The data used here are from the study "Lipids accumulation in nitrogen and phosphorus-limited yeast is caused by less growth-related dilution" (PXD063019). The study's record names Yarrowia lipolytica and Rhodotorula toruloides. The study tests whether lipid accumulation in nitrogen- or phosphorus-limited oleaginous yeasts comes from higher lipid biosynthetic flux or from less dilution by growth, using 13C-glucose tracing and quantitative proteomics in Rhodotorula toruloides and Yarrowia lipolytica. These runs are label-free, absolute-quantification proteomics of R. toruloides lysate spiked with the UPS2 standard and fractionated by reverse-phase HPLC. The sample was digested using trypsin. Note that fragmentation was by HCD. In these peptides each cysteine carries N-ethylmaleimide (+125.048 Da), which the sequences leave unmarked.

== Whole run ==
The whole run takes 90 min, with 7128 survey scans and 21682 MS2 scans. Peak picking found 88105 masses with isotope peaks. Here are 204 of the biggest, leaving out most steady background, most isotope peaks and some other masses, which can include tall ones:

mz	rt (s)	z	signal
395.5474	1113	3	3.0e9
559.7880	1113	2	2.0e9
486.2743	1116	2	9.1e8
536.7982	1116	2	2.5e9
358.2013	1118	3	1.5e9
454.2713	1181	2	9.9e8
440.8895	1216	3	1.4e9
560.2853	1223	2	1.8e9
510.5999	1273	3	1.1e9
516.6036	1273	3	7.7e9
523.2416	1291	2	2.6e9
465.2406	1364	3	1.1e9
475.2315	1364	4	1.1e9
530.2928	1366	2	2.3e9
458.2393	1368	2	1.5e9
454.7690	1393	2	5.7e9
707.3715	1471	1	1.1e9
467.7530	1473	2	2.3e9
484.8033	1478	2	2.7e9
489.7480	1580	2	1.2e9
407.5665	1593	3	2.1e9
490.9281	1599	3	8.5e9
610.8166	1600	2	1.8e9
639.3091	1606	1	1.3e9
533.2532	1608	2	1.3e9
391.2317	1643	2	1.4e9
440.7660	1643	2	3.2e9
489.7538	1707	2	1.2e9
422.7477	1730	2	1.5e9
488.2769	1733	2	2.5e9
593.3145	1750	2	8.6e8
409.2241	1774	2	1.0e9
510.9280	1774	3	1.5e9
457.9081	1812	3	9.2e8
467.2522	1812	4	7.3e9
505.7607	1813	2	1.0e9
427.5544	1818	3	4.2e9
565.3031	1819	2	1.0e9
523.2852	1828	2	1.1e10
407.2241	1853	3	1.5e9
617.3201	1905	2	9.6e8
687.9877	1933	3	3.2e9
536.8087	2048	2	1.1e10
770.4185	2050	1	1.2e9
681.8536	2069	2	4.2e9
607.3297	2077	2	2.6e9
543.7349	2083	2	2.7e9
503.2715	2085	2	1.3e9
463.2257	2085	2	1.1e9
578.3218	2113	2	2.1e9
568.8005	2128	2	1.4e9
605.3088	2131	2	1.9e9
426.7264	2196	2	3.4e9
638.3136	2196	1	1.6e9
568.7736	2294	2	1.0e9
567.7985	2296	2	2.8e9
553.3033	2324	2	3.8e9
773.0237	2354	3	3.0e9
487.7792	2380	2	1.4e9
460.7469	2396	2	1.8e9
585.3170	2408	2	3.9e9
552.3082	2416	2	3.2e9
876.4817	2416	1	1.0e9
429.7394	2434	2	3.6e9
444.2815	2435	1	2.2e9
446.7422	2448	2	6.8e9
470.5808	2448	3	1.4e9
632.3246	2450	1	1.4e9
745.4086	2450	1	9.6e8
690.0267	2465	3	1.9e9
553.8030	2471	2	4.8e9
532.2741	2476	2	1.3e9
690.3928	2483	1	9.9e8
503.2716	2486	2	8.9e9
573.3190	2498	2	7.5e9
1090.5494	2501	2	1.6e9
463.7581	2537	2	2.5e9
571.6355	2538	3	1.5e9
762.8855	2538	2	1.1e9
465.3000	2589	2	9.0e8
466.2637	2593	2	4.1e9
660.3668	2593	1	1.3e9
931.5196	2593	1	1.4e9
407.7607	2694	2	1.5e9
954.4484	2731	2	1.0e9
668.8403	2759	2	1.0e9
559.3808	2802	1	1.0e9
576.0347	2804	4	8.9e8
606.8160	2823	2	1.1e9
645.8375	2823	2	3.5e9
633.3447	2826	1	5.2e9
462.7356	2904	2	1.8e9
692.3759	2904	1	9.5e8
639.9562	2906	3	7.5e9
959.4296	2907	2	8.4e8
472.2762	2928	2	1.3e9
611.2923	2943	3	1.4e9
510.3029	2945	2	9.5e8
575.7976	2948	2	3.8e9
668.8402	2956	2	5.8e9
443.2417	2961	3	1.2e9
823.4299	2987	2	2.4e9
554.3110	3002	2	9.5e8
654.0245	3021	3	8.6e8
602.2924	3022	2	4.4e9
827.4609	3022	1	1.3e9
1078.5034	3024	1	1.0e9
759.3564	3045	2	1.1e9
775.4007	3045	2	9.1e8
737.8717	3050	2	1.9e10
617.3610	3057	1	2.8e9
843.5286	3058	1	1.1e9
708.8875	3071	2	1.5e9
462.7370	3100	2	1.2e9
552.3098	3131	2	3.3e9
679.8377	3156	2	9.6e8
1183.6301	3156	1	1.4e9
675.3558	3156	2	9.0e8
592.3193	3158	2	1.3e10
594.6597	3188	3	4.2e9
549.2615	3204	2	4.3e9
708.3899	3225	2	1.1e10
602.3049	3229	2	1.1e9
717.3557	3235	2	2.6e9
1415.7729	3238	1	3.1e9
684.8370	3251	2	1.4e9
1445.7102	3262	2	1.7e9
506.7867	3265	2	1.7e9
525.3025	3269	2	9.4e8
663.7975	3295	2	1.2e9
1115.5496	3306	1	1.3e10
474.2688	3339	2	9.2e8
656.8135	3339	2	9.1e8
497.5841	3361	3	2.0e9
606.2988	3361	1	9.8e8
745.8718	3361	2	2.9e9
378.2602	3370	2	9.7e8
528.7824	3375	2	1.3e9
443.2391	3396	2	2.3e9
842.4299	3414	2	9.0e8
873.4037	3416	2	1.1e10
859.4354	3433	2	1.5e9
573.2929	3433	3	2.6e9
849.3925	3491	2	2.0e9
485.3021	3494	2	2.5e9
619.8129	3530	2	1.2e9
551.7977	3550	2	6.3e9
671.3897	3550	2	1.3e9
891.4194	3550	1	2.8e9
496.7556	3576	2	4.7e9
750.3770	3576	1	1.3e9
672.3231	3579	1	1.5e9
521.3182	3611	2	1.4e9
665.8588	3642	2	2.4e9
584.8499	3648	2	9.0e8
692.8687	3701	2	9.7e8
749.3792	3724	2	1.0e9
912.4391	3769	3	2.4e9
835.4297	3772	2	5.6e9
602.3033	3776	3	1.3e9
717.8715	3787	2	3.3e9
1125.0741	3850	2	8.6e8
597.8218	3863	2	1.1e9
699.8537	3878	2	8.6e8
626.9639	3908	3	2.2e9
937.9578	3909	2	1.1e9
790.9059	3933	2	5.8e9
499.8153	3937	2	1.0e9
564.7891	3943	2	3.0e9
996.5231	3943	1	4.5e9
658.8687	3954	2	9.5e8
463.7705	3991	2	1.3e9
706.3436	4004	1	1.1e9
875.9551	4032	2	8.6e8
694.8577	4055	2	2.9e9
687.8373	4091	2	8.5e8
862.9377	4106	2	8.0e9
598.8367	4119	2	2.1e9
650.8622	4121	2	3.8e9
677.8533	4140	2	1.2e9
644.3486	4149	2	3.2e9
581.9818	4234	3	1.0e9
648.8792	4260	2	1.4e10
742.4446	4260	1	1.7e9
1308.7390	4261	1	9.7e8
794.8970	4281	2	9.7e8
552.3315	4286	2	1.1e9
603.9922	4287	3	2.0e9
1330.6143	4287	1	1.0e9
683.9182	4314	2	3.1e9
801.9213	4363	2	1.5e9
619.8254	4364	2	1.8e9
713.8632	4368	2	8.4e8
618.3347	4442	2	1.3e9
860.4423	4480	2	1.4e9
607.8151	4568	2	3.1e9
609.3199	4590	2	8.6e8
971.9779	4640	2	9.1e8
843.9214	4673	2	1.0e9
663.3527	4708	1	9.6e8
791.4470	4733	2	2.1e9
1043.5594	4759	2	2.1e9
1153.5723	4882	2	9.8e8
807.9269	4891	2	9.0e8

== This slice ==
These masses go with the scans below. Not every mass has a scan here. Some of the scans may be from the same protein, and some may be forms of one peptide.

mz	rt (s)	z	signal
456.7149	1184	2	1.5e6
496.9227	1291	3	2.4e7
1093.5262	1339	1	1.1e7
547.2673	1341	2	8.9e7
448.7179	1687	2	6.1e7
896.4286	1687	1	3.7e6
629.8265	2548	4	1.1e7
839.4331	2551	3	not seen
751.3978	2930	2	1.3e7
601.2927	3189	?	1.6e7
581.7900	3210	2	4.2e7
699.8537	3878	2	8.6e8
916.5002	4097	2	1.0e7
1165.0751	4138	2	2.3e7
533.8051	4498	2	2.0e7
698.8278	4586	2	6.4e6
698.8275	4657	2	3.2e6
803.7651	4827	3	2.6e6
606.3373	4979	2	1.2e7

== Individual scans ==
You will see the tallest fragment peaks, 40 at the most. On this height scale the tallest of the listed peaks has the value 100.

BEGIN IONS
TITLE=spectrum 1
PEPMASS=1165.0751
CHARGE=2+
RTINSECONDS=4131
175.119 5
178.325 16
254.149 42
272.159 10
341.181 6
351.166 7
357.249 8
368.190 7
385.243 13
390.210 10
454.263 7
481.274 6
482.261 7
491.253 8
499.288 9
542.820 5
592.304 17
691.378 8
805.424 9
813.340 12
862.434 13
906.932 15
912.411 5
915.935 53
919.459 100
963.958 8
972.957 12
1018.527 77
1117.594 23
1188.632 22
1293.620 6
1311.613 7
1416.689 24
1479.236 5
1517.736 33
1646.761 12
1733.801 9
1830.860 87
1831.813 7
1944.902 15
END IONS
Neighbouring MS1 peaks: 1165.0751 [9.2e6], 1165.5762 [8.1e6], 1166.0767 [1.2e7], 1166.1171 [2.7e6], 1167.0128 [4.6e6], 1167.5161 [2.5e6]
Possible peptides: {"GTILNPSETCAVVGGNVTTSQR": 0.99}
From: Hydantoinase B/oxoprolinase domain-containing protein (AAT19DRAFT_9536, A0A2T0A2F8)
Marked peaks: 175.12 is y1, 254.15 is b3-18, 272.16 is b3, 357.25 is a4, 385.24 is b4, 390.21 is y3, 481.27 is b5-18, 482.26 is b5-17, 491.25 is y4, 499.29 is b5, 592.30 is y5, 691.38 is y6, 862.43 is y8, 906.93 is y17-18(2+), 915.94 is y17(2+), 919.46 is y9, 963.96 is y18-18(2+), 972.96 is y18(2+), 1018.53 is y10, 1117.59 is y11, 1188.63 is y12, 1293.62 is b12-18, 1311.61 is b12, 1416.69 is y13, 1517.74 is y14, 1646.76 is y15, 1733.80 is y16, 1830.86 is y17, 1944.90 is y18

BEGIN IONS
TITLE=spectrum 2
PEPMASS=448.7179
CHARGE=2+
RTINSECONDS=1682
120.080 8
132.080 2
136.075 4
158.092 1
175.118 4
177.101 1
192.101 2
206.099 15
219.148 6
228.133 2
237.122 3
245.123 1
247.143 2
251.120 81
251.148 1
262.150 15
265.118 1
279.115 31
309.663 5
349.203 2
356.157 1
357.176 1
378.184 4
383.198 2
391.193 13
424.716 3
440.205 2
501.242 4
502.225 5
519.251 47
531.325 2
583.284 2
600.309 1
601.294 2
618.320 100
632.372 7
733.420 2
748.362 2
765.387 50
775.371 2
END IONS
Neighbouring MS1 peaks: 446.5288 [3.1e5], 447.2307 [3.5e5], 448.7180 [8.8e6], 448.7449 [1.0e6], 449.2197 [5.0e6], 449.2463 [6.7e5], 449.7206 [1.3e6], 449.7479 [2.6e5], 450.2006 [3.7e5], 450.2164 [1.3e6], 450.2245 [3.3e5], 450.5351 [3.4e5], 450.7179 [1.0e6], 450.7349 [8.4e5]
Possible peptides: {"MFVQESR": 0.99}
From: Prefoldin (FGENESH: predicted gene_1.473, A0A0K3C7F7)
Marked peaks: 120.08 is Imm-F, 158.09 is y1-17, 175.12 is y1, 219.15 is internal FV-28, 228.13 is internal VQ, 245.12 is y2-17, 247.14 is internal FV, 251.12 is a2, 262.15 is y2, 279.12 is b2, 309.66 is y5(2+), 357.18 is internal VQE, 378.18 is b3, 383.20 is y6(2+), 391.19 is y3, 440.21 is parent-17(2+), 501.24 is y4-18, 502.23 is y4-17, 519.25 is y4, 600.31 is y5-18, 601.29 is y5-17, 618.32 is y5, 748.36 is y6-17, 765.39 is y6

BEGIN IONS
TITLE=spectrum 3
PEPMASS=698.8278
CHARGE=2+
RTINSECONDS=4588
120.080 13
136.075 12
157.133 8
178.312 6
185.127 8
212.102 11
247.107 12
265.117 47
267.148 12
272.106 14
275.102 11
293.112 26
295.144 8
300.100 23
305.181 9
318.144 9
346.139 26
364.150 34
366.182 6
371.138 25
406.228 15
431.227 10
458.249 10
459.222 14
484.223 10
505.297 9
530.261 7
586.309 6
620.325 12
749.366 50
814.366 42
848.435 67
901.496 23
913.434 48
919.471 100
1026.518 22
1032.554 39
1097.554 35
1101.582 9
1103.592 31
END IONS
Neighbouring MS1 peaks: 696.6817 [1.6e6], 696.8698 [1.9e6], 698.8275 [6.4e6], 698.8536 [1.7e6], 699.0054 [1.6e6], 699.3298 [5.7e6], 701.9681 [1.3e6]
Possible peptides: {"ACALVCQPWR": 0.99}
From: Uncharacterized protein (FGENESH: predicted gene_8.125, A0A0K3CFC6)
Marked peaks: 272.11 is a2, 300.10 is b2, 371.14 is b3, 458.25 is y3, 484.22 is b4, 586.31 is y4, 814.37 is y5, 913.43 is y6, 1026.52 is y7, 1097.55 is y8

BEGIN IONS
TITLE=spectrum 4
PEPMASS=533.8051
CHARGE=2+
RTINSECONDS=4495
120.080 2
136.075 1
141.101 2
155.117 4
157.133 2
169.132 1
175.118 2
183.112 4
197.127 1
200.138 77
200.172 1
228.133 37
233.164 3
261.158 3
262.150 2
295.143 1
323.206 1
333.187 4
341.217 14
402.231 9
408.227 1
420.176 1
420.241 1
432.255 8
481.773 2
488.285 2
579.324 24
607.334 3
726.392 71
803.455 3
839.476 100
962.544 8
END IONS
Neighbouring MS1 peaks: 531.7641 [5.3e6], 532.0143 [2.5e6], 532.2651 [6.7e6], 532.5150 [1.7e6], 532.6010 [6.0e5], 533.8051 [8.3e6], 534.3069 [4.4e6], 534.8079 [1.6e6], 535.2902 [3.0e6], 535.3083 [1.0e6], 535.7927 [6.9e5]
Possible peptides: {"NIIFFVASR": 0.99}
From: Hydantoinase B/oxoprolinase domain-containing protein (AAT19DRAFT_9536, A0A2T0A2F8)
Marked peaks: 120.08 is Imm-F, 175.12 is y1, 200.14 is a2, 228.13 is b2, 233.16 is internal IF-28, 261.16 is internal IF, 262.15 is y2, 295.14 is internal FF, 323.21 is b3-18, 333.19 is y3, 341.22 is b3, 408.23 is internal IFF, 420.24 is y7(2+), 432.26 is y4, 488.29 is b4, 579.32 is y5, 726.39 is y6, 839.48 is y7

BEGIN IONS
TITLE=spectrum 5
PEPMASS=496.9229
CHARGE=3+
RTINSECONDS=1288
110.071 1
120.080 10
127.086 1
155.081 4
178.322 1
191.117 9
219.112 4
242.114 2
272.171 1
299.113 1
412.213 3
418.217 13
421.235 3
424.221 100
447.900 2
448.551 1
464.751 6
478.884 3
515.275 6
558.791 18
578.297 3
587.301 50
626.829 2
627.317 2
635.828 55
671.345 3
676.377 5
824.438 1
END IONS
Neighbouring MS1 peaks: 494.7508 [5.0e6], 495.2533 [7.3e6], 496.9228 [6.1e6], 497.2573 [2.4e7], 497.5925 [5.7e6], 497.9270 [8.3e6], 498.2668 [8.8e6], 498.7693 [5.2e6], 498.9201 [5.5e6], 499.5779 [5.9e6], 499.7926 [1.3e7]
Possible peptides: {"FAPGSTSPTQSRPR": 0.99}
From: Actin (FGENESH: predicted gene_3.148, A0A0K3CF72)
Marked peaks: 120.08 is Imm-F, 127.09 is internal PG-28, 155.08 is internal PG, 191.12 is a2, 219.11 is b2, 242.11 is internal PGS, 272.17 is y2, 421.24 is y7(2+), 424.22 is y12(3+), 447.90 is y13(3+), 464.75 is y8(2+), 515.28 is y9(2+), 558.79 is y10(2+), 578.30 is y11-18(2+), 587.30 is y11(2+), 627.32 is y12-17(2+), 635.83 is y12(2+), 671.35 is y13(2+), 824.44 is y7-17

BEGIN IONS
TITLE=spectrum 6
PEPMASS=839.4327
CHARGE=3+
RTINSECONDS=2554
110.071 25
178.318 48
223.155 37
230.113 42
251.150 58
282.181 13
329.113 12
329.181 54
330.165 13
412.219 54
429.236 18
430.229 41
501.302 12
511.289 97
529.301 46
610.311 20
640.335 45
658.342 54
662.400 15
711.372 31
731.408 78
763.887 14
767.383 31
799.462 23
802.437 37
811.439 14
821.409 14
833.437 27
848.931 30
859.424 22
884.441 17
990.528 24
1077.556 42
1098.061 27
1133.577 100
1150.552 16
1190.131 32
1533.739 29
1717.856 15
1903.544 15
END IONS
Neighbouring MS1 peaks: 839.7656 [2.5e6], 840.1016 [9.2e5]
Possible peptides: {"HLAILNHPSPNSSASSTAPSSTLAR": 0.90}
From: Actin (FGENESH: predicted gene_3.148, A0A0K3CF72)
Marked peaks: 110.07 is Imm-H, 223.16 is a2, 251.15 is b2, 662.40 is b6, 711.37 is b14-18(2+), 731.41 is y7, 763.89 is b15(2+), 767.38 is y16(2+), 799.46 is b7, 802.44 is y8, 833.44 is parent-18(3+), 848.93 is b17-18(2+), 859.42 is y18(2+), 884.44 is b18-18(2+), 990.53 is y10, 1077.56 is y11, 1098.06 is y22(2+), 1133.58 is y23(2+), 1190.13 is y24(2+), 1533.74 is y16, 1717.86 is y18

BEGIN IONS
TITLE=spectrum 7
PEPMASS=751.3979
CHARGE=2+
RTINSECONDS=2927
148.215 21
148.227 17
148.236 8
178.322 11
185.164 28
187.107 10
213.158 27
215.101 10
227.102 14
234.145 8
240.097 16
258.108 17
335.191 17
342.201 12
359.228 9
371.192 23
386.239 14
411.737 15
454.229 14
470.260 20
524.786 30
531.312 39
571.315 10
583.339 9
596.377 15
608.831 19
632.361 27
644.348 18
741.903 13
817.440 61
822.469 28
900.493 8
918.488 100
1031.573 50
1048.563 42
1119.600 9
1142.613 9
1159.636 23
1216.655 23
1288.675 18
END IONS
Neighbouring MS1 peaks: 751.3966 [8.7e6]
Possible peptides: {"DVAPAPEPEPLPAAK": 0.99}
From: BY PROTMAP: gi|647396450|emb|CDR38666.1| RHTO0S03e11914g1_1 [Rhodosporidium toruloides] (FGENESH: predicted gene_17.53, A0A0K3CP02)
Marked peaks: 187.11 is a2, 215.10 is b2, 386.24 is y4, 411.74 is y8(2+), 454.23 is b5, 524.79 is y10(2+), 596.38 is y6, 608.83 is y12(2+), 644.35 is y13(2+), 822.47 is y8, 1048.56 is y10, 1119.60 is y11, 1216.66 is y12

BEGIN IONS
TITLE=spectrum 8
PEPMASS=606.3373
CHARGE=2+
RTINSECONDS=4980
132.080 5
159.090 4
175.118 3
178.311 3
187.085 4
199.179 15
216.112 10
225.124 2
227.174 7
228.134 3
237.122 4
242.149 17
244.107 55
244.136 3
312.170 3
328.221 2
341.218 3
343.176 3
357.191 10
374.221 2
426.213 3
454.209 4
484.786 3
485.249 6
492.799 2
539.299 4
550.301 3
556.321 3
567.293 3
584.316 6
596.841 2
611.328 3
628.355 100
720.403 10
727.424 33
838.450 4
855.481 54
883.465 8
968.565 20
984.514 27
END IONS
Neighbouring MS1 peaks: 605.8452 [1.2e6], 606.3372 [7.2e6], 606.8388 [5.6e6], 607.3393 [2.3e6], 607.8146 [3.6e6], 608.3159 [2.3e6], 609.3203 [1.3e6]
Possible peptides: {"GWIQVPGWIR": 0.99}
From: Actin (FGENESH: predicted gene_3.148, A0A0K3CF72)
Marked peaks: 159.09 is Imm-W, 175.12 is y1, 216.11 is a2, 228.13 is internal QV, 242.15 is internal IQ, 244.11 is b2, 341.22 is internal IQV, 357.19 is b3, 484.79 is y8(2+), 485.25 is b4, 556.32 is a5, 567.29 is b5-17, 584.32 is b5, 611.33 is y5-17, 628.36 is y5, 727.42 is y6, 838.45 is y7-17, 855.48 is y7, 968.57 is y8

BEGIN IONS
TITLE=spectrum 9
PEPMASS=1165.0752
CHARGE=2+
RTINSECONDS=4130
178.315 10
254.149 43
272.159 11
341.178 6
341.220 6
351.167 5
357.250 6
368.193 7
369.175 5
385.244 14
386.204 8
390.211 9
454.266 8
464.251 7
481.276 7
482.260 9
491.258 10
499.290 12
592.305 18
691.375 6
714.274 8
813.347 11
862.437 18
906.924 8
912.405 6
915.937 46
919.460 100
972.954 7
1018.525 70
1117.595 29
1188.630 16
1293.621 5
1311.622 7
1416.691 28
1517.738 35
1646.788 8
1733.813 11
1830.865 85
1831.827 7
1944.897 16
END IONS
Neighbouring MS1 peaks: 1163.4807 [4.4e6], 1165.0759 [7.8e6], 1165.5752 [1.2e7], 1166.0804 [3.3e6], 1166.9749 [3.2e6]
Same precursor as scan 1 and at about the same time. Shared peaks include that scan's y13, y14, y15, y16, y17, y17(2+), y18 and y18(2+).
Possible peptides: {"GTILNPSETCAVVGGNVTTSQR": 0.99}
From: Hydantoinase B/oxoprolinase domain-containing protein (AAT19DRAFT_9536, A0A2T0A2F8)
Marked peaks: 254.15 is b3-18, 272.16 is b3, 341.22 is internal ILN, 357.25 is a4, 385.24 is b4, 390.21 is y3, 481.28 is b5-18, 482.26 is b5-17, 491.26 is y4, 499.29 is b5, 592.31 is y5, 691.38 is y6, 714.27 is internal PSETCA, 862.44 is y8, 906.92 is y17-18(2+), 915.94 is y17(2+), 919.46 is y9, 972.95 is y18(2+), 1018.53 is y10, 1117.60 is y11, 1188.63 is y12, 1293.62 is b12-18, 1311.62 is b12, 1416.69 is y13, 1517.74 is y14, 1646.79 is y15, 1733.81 is y16, 1830.87 is y17, 1944.90 is y18

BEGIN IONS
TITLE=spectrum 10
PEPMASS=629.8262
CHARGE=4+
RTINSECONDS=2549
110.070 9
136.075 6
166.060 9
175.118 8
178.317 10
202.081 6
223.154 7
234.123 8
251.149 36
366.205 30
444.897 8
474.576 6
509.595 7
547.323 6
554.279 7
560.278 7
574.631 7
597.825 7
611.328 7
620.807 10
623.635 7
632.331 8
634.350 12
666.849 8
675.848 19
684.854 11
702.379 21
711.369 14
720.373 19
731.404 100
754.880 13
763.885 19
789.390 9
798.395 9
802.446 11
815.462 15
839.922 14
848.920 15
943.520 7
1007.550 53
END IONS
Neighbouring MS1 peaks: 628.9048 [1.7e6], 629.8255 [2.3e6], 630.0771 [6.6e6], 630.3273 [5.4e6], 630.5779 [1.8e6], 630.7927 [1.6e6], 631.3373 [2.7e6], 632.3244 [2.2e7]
The same neutral mass as scan 6, at another charge and at about the same time. The peaks in common include that scan's b2, b15(2+), y7 and y8.
Possible peptides: {"HLAILNHPSPNSSASSTAPSSTLAR": 0.90}
From: Actin (FGENESH: predicted gene_3.148, A0A0K3CF72)
Marked peaks: 110.07 is Imm-H, 175.12 is y1, 202.08 is internal NS, 223.15 is a2, 251.15 is b2, 366.21 is y7(2+), 509.60 is b15(3+), 547.32 is y5, 597.83 is b11(2+), 632.33 is b12-18(2+), 634.35 is y6, 675.85 is b13-18(2+), 684.85 is b13(2+), 711.37 is b14-18(2+), 720.37 is b14(2+), 731.40 is y7, 754.88 is b15-18(2+), 763.89 is b15(2+), 798.40 is b16-18(2+), 802.45 is y8, 848.92 is b17-18(2+)

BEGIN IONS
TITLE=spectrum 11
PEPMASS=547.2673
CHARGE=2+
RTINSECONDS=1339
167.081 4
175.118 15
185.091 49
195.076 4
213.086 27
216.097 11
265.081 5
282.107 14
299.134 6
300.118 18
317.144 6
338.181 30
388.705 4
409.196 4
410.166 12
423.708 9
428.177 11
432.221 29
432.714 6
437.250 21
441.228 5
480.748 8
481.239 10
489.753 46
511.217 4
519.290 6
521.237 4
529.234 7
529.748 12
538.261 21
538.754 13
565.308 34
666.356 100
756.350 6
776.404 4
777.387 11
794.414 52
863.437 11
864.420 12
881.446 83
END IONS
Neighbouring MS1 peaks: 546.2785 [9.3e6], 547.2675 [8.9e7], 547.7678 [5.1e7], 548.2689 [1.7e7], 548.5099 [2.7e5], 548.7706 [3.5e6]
Possible peptides: {"DPSQTQVYR": 0.99}
From: Prefoldin (FGENESH: predicted gene_1.473, A0A0K3C7F7)
Marked peaks: 175.12 is y1, 185.09 is a2, 195.08 is b2-18, 213.09 is b2, 216.10 is internal SQ, 282.11 is b3-18, 299.13 is internal SQT-18, 300.12 is b3, 317.14 is internal SQT, 338.18 is y2, 388.71 is y6-18(2+), 410.17 is b4-18, 428.18 is b4, 432.22 is y7-18(2+), 432.71 is y7-17(2+), 437.25 is y3, 441.23 is y7(2+), 480.75 is y8-18(2+), 481.24 is y8-17(2+), 489.75 is y8(2+), 511.22 is b5-18, 538.26 is parent-18(2+), 538.75 is parent-17(2+), 565.31 is y4, 666.36 is y5, 756.35 is b7, 776.40 is y6-18, 777.39 is y6-17, 794.41 is y6, 863.44 is y7-18, 864.42 is y7-17, 881.45 is y7

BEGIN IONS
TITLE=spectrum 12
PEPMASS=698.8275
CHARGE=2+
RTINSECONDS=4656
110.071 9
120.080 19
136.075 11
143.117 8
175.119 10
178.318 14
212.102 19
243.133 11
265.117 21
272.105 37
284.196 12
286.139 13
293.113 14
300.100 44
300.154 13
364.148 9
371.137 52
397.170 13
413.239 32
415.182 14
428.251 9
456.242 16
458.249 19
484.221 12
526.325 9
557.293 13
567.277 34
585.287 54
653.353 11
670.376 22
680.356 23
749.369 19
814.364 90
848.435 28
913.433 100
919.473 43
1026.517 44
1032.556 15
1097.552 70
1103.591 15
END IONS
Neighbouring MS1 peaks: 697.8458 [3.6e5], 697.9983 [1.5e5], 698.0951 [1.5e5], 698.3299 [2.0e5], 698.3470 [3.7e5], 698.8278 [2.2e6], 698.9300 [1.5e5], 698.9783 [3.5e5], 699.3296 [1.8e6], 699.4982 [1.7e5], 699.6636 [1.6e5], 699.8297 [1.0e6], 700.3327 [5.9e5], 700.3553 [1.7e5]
The same precursor as scan 3. Recurring here: that scan's b2, b3, b4, y3, y5, y6, y7 and y8.
Possible peptides: {"ACALVCQPWR": 0.99}
From: Uncharacterized protein (FGENESH: predicted gene_8.125, A0A0K3CFC6)
Marked peaks: 175.12 is y1, 272.11 is a2, 284.20 is internal ALV, 300.10 is b2, 371.14 is b3, 458.25 is y3, 484.22 is b4, 814.36 is y5, 913.43 is y6, 1026.52 is y7, 1097.55 is y8

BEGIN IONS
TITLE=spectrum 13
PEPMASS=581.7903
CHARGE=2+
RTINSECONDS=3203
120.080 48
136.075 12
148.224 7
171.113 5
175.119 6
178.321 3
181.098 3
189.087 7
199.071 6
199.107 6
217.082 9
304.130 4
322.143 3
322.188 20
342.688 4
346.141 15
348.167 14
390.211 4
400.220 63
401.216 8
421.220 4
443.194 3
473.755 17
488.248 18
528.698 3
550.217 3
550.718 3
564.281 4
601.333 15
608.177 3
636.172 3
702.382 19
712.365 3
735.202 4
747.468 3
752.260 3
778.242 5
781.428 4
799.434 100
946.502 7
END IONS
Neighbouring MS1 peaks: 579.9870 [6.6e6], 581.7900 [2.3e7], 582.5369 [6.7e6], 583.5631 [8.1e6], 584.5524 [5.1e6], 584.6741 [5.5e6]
Possible peptides: {"DTFPTLSPER": 0.99}
From: Dolichyl-diphosphooligosaccharide--protein glycosyltransferase subunit OST2 (FGENESH: predicted gene_6.337, A0A0K3CCS0)
Marked peaks: 120.08 is Imm-F, 171.11 is internal PT-28, 175.12 is y1, 181.10 is internal PT-18, 189.09 is a2, 199.07 is b2-18, 199.11 is internal PT, 217.08 is b2, 342.69 is y6-18(2+), 346.14 is b3-18, 400.22 is y7(2+), 401.22 is y3, 443.19 is b4-18, 473.76 is y8(2+), 488.25 is y4, 601.33 is y5, 702.38 is y6, 781.43 is y7-18, 799.43 is y7, 946.50 is y8

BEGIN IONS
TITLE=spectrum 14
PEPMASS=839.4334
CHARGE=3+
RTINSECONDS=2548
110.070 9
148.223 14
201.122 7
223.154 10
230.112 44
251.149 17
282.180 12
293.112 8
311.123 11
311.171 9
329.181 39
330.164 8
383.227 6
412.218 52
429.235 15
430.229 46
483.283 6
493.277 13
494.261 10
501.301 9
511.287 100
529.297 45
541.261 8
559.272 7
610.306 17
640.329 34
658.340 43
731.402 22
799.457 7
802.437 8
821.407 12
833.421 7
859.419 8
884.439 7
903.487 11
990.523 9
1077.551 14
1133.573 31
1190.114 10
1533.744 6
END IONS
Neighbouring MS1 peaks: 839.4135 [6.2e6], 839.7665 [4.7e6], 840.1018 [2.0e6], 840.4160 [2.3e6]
Same precursor as scan 6 and at about the same time. The peaks in common include scan 6's y7, y8, y10, y11, y16, y18(2+), y23(2+) and y24(2+).
Possible peptides: {"HLAILNHPSPNSSASSTAPSSTLAR": 0.90}
From: Actin (FGENESH: predicted gene_3.148, A0A0K3CF72)
Marked peaks: 110.07 is Imm-H, 223.15 is a2, 251.15 is b2, 731.40 is y7, 799.46 is b7, 802.44 is y8, 833.42 is parent-18(3+), 859.42 is y18(2+), 884.44 is b18-18(2+), 903.49 is y9, 990.52 is y10, 1077.55 is y11, 1133.57 is y23(2+), 1190.11 is y24(2+), 1533.74 is y16

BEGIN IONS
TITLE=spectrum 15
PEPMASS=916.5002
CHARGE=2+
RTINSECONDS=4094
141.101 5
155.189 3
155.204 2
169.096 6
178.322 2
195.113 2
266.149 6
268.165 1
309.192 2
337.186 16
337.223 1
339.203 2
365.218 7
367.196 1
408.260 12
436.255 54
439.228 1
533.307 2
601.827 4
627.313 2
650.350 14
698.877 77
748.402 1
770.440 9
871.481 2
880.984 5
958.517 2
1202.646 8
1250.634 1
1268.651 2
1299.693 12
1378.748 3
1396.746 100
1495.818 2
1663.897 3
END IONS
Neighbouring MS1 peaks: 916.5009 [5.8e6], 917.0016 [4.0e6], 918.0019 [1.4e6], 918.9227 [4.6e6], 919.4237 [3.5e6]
Possible peptides: {"APPAVPPPFSTPPISSAAK": 0.99}
From: Uncharacterized protein (FGENESH: predicted gene_8.125, A0A0K3CFC6)
Marked peaks: 141.10 is a2, 169.10 is b2, 195.11 is internal PP, 266.15 is b3, 268.17 is internal PAV, 309.19 is a4, 337.19 is b4, 365.22 is internal PPAV, 408.26 is a5, 436.26 is b5, 533.31 is b6, 601.83 is y12(2+), 627.31 is internal PPPFST, 650.35 is y13(2+), 698.88 is y14(2+), 748.40 is y15(2+), 770.44 is y8, 871.48 is y9, 880.98 is y18(2+), 958.52 is y10, 1202.65 is y12, 1299.69 is y13, 1378.75 is y14-18, 1396.75 is y14, 1495.82 is y15, 1663.90 is y17

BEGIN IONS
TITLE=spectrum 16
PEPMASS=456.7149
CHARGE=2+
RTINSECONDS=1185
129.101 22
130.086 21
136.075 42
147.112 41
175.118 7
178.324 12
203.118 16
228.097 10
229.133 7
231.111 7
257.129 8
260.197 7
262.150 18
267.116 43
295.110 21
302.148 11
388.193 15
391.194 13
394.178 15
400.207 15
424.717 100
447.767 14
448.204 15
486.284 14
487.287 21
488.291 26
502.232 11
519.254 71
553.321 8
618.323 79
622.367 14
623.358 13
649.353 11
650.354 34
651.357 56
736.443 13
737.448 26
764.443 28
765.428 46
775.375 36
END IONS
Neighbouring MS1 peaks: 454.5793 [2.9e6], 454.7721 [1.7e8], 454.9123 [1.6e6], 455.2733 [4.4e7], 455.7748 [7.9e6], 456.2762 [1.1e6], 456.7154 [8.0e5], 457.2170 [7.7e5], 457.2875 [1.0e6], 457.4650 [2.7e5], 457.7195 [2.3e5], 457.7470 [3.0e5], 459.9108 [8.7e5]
Compared with scan 2, this peptide measures about 15.99 Da heavier. Shared peaks include that scan's y1, y2, y3, y4 and y5. Shifted by that mass: that scan's b2 to 295.11, b3 to 394.18.
Possible peptides: {"M(ox)FVQESR": 0.98}
From: Prefoldin (FGENESH: predicted gene_1.473, A0A0K3C7F7)
Marked peaks: 175.12 is y1, 231.11 is b2-64, 262.15 is y2, 267.12 is a2, 295.11 is b2, 391.19 is y3, 394.18 is b3, 424.72 is parent-64(2+), 448.20 is parent-17(2+), 519.25 is y4, 618.32 is y5

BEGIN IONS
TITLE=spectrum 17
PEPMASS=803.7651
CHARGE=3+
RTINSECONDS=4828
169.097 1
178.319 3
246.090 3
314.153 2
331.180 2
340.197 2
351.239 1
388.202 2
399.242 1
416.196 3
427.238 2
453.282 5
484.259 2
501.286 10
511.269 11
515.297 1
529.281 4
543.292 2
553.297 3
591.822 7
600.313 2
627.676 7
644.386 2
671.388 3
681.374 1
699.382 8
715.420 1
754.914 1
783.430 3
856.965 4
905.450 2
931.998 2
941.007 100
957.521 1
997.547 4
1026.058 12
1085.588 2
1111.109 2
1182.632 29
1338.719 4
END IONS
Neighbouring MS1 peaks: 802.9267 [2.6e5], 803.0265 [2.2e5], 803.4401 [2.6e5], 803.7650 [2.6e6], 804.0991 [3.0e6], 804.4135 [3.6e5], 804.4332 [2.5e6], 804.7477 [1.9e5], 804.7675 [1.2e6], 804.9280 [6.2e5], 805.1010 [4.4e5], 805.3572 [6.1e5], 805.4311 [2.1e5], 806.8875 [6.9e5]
Possible peptides: {"GMGLGIPAFGGLGVPGAGGGAAGGAGVRK": 0.99}
From: R3H domain-containing protein (AAT19DRAFT_13681, A0A2T0ACB9)
Marked peaks: 169.10 is internal PA, 246.09 is b3, 388.20 is a5, 416.20 is b5, 501.29 is a6, 511.27 is b6-18, 529.28 is b6, 543.29 is y14(2+), 591.82 is y15(2+), 644.39 is y7, 715.42 is y8, 754.91 is y19(2+), 783.43 is y20(2+), 856.97 is y21(2+), 941.01 is y23(2+), 957.52 is y12, 997.55 is y24(2+), 1026.06 is y25(2+), 1085.59 is y14, 1111.11 is y27(2+), 1182.63 is y15, 1338.72 is y17

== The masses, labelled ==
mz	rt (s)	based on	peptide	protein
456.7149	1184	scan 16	M(ox)FVQESR	Prefoldin (A0A0K3C7F7)
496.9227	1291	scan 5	FAPGSTSPTQSRPR	Actin (A0A0K3CF72)
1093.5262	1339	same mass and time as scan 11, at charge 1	DPSQTQVYR	Prefoldin (A0A0K3C7F7)
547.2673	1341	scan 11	DPSQTQVYR	Prefoldin (A0A0K3C7F7)
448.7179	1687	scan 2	MFVQESR	Prefoldin (A0A0K3C7F7)
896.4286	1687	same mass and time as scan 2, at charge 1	MFVQESR	Prefoldin (A0A0K3C7F7)
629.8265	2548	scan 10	HLAILNHPSPNSSASSTAPSSTLAR	Actin (A0A0K3CF72)
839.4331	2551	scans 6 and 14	HLAILNHPSPNSSASSTAPSSTLAR	Actin (A0A0K3CF72)
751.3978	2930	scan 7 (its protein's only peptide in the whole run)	DVAPAPEPEPLPAAK	BY PROTMAP: gi|647396450|emb|CDR38666.1| RHTO0S03e11914g1_1 [Rhodosporidium toruloides] (A0A0K3CP02) (rests on one peptide)
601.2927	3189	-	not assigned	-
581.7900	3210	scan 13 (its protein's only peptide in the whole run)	DTFPTLSPER	Dolichyl-diphosphooligosaccharide--protein glycosyltransferase subunit OST2 (A0A0K3CCS0) (rests on one peptide)
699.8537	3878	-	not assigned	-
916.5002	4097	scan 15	APPAVPPPFSTPPISSAAK	Uncharacterized protein (A0A0K3CFC6)
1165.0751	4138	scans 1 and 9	GTILNPSETCAVVGGNVTTSQR	Hydantoinase B/oxoprolinase domain-containing protein (A0A2T0A2F8)
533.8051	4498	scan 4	NIIFFVASR	Hydantoinase B/oxoprolinase domain-containing protein (A0A2T0A2F8)
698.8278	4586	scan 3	ACALVCQPWR	Uncharacterized protein (A0A0K3CFC6)
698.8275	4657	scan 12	ACALVCQPWR	Uncharacterized protein (A0A0K3CFC6)
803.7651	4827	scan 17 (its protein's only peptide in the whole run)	GMGLGIPAFGGLGVPGAGGGAAGGAGVRK	R3H domain-containing protein (A0A2T0ACB9) (rests on one peptide)
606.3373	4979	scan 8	GWIQVPGWIR	Actin (A0A0K3CF72)

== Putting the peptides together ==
- Scans 1, 4 and 9: 2 peptides of Hydantoinase B/oxoprolinase domain-containing protein (AAT19DRAFT_9536, A0A2T0A2F8). These scans cover residues 126-134 and 342-363 of its 584 residues.
- Scans 2, 11 and 16: 2 peptides of Prefoldin (FGENESH: predicted gene_1.473, A0A0K3C7F7). These scans cover residues 53-61 and 66-72 of its 122 residues.
- Scans 3, 12 and 15: 2 peptides of Uncharacterized protein (FGENESH: predicted gene_8.125, A0A0K3CFC6). These scans cover residues 37-46 and 418-436 of its 458 residues.
- Scans 5, 6, 8, 10 and 14: 3 peptides of Actin (FGENESH: predicted gene_3.148, A0A0K3CF72). These scans cover residues 7-20, 391-400 and 544-568 of its 642 residues.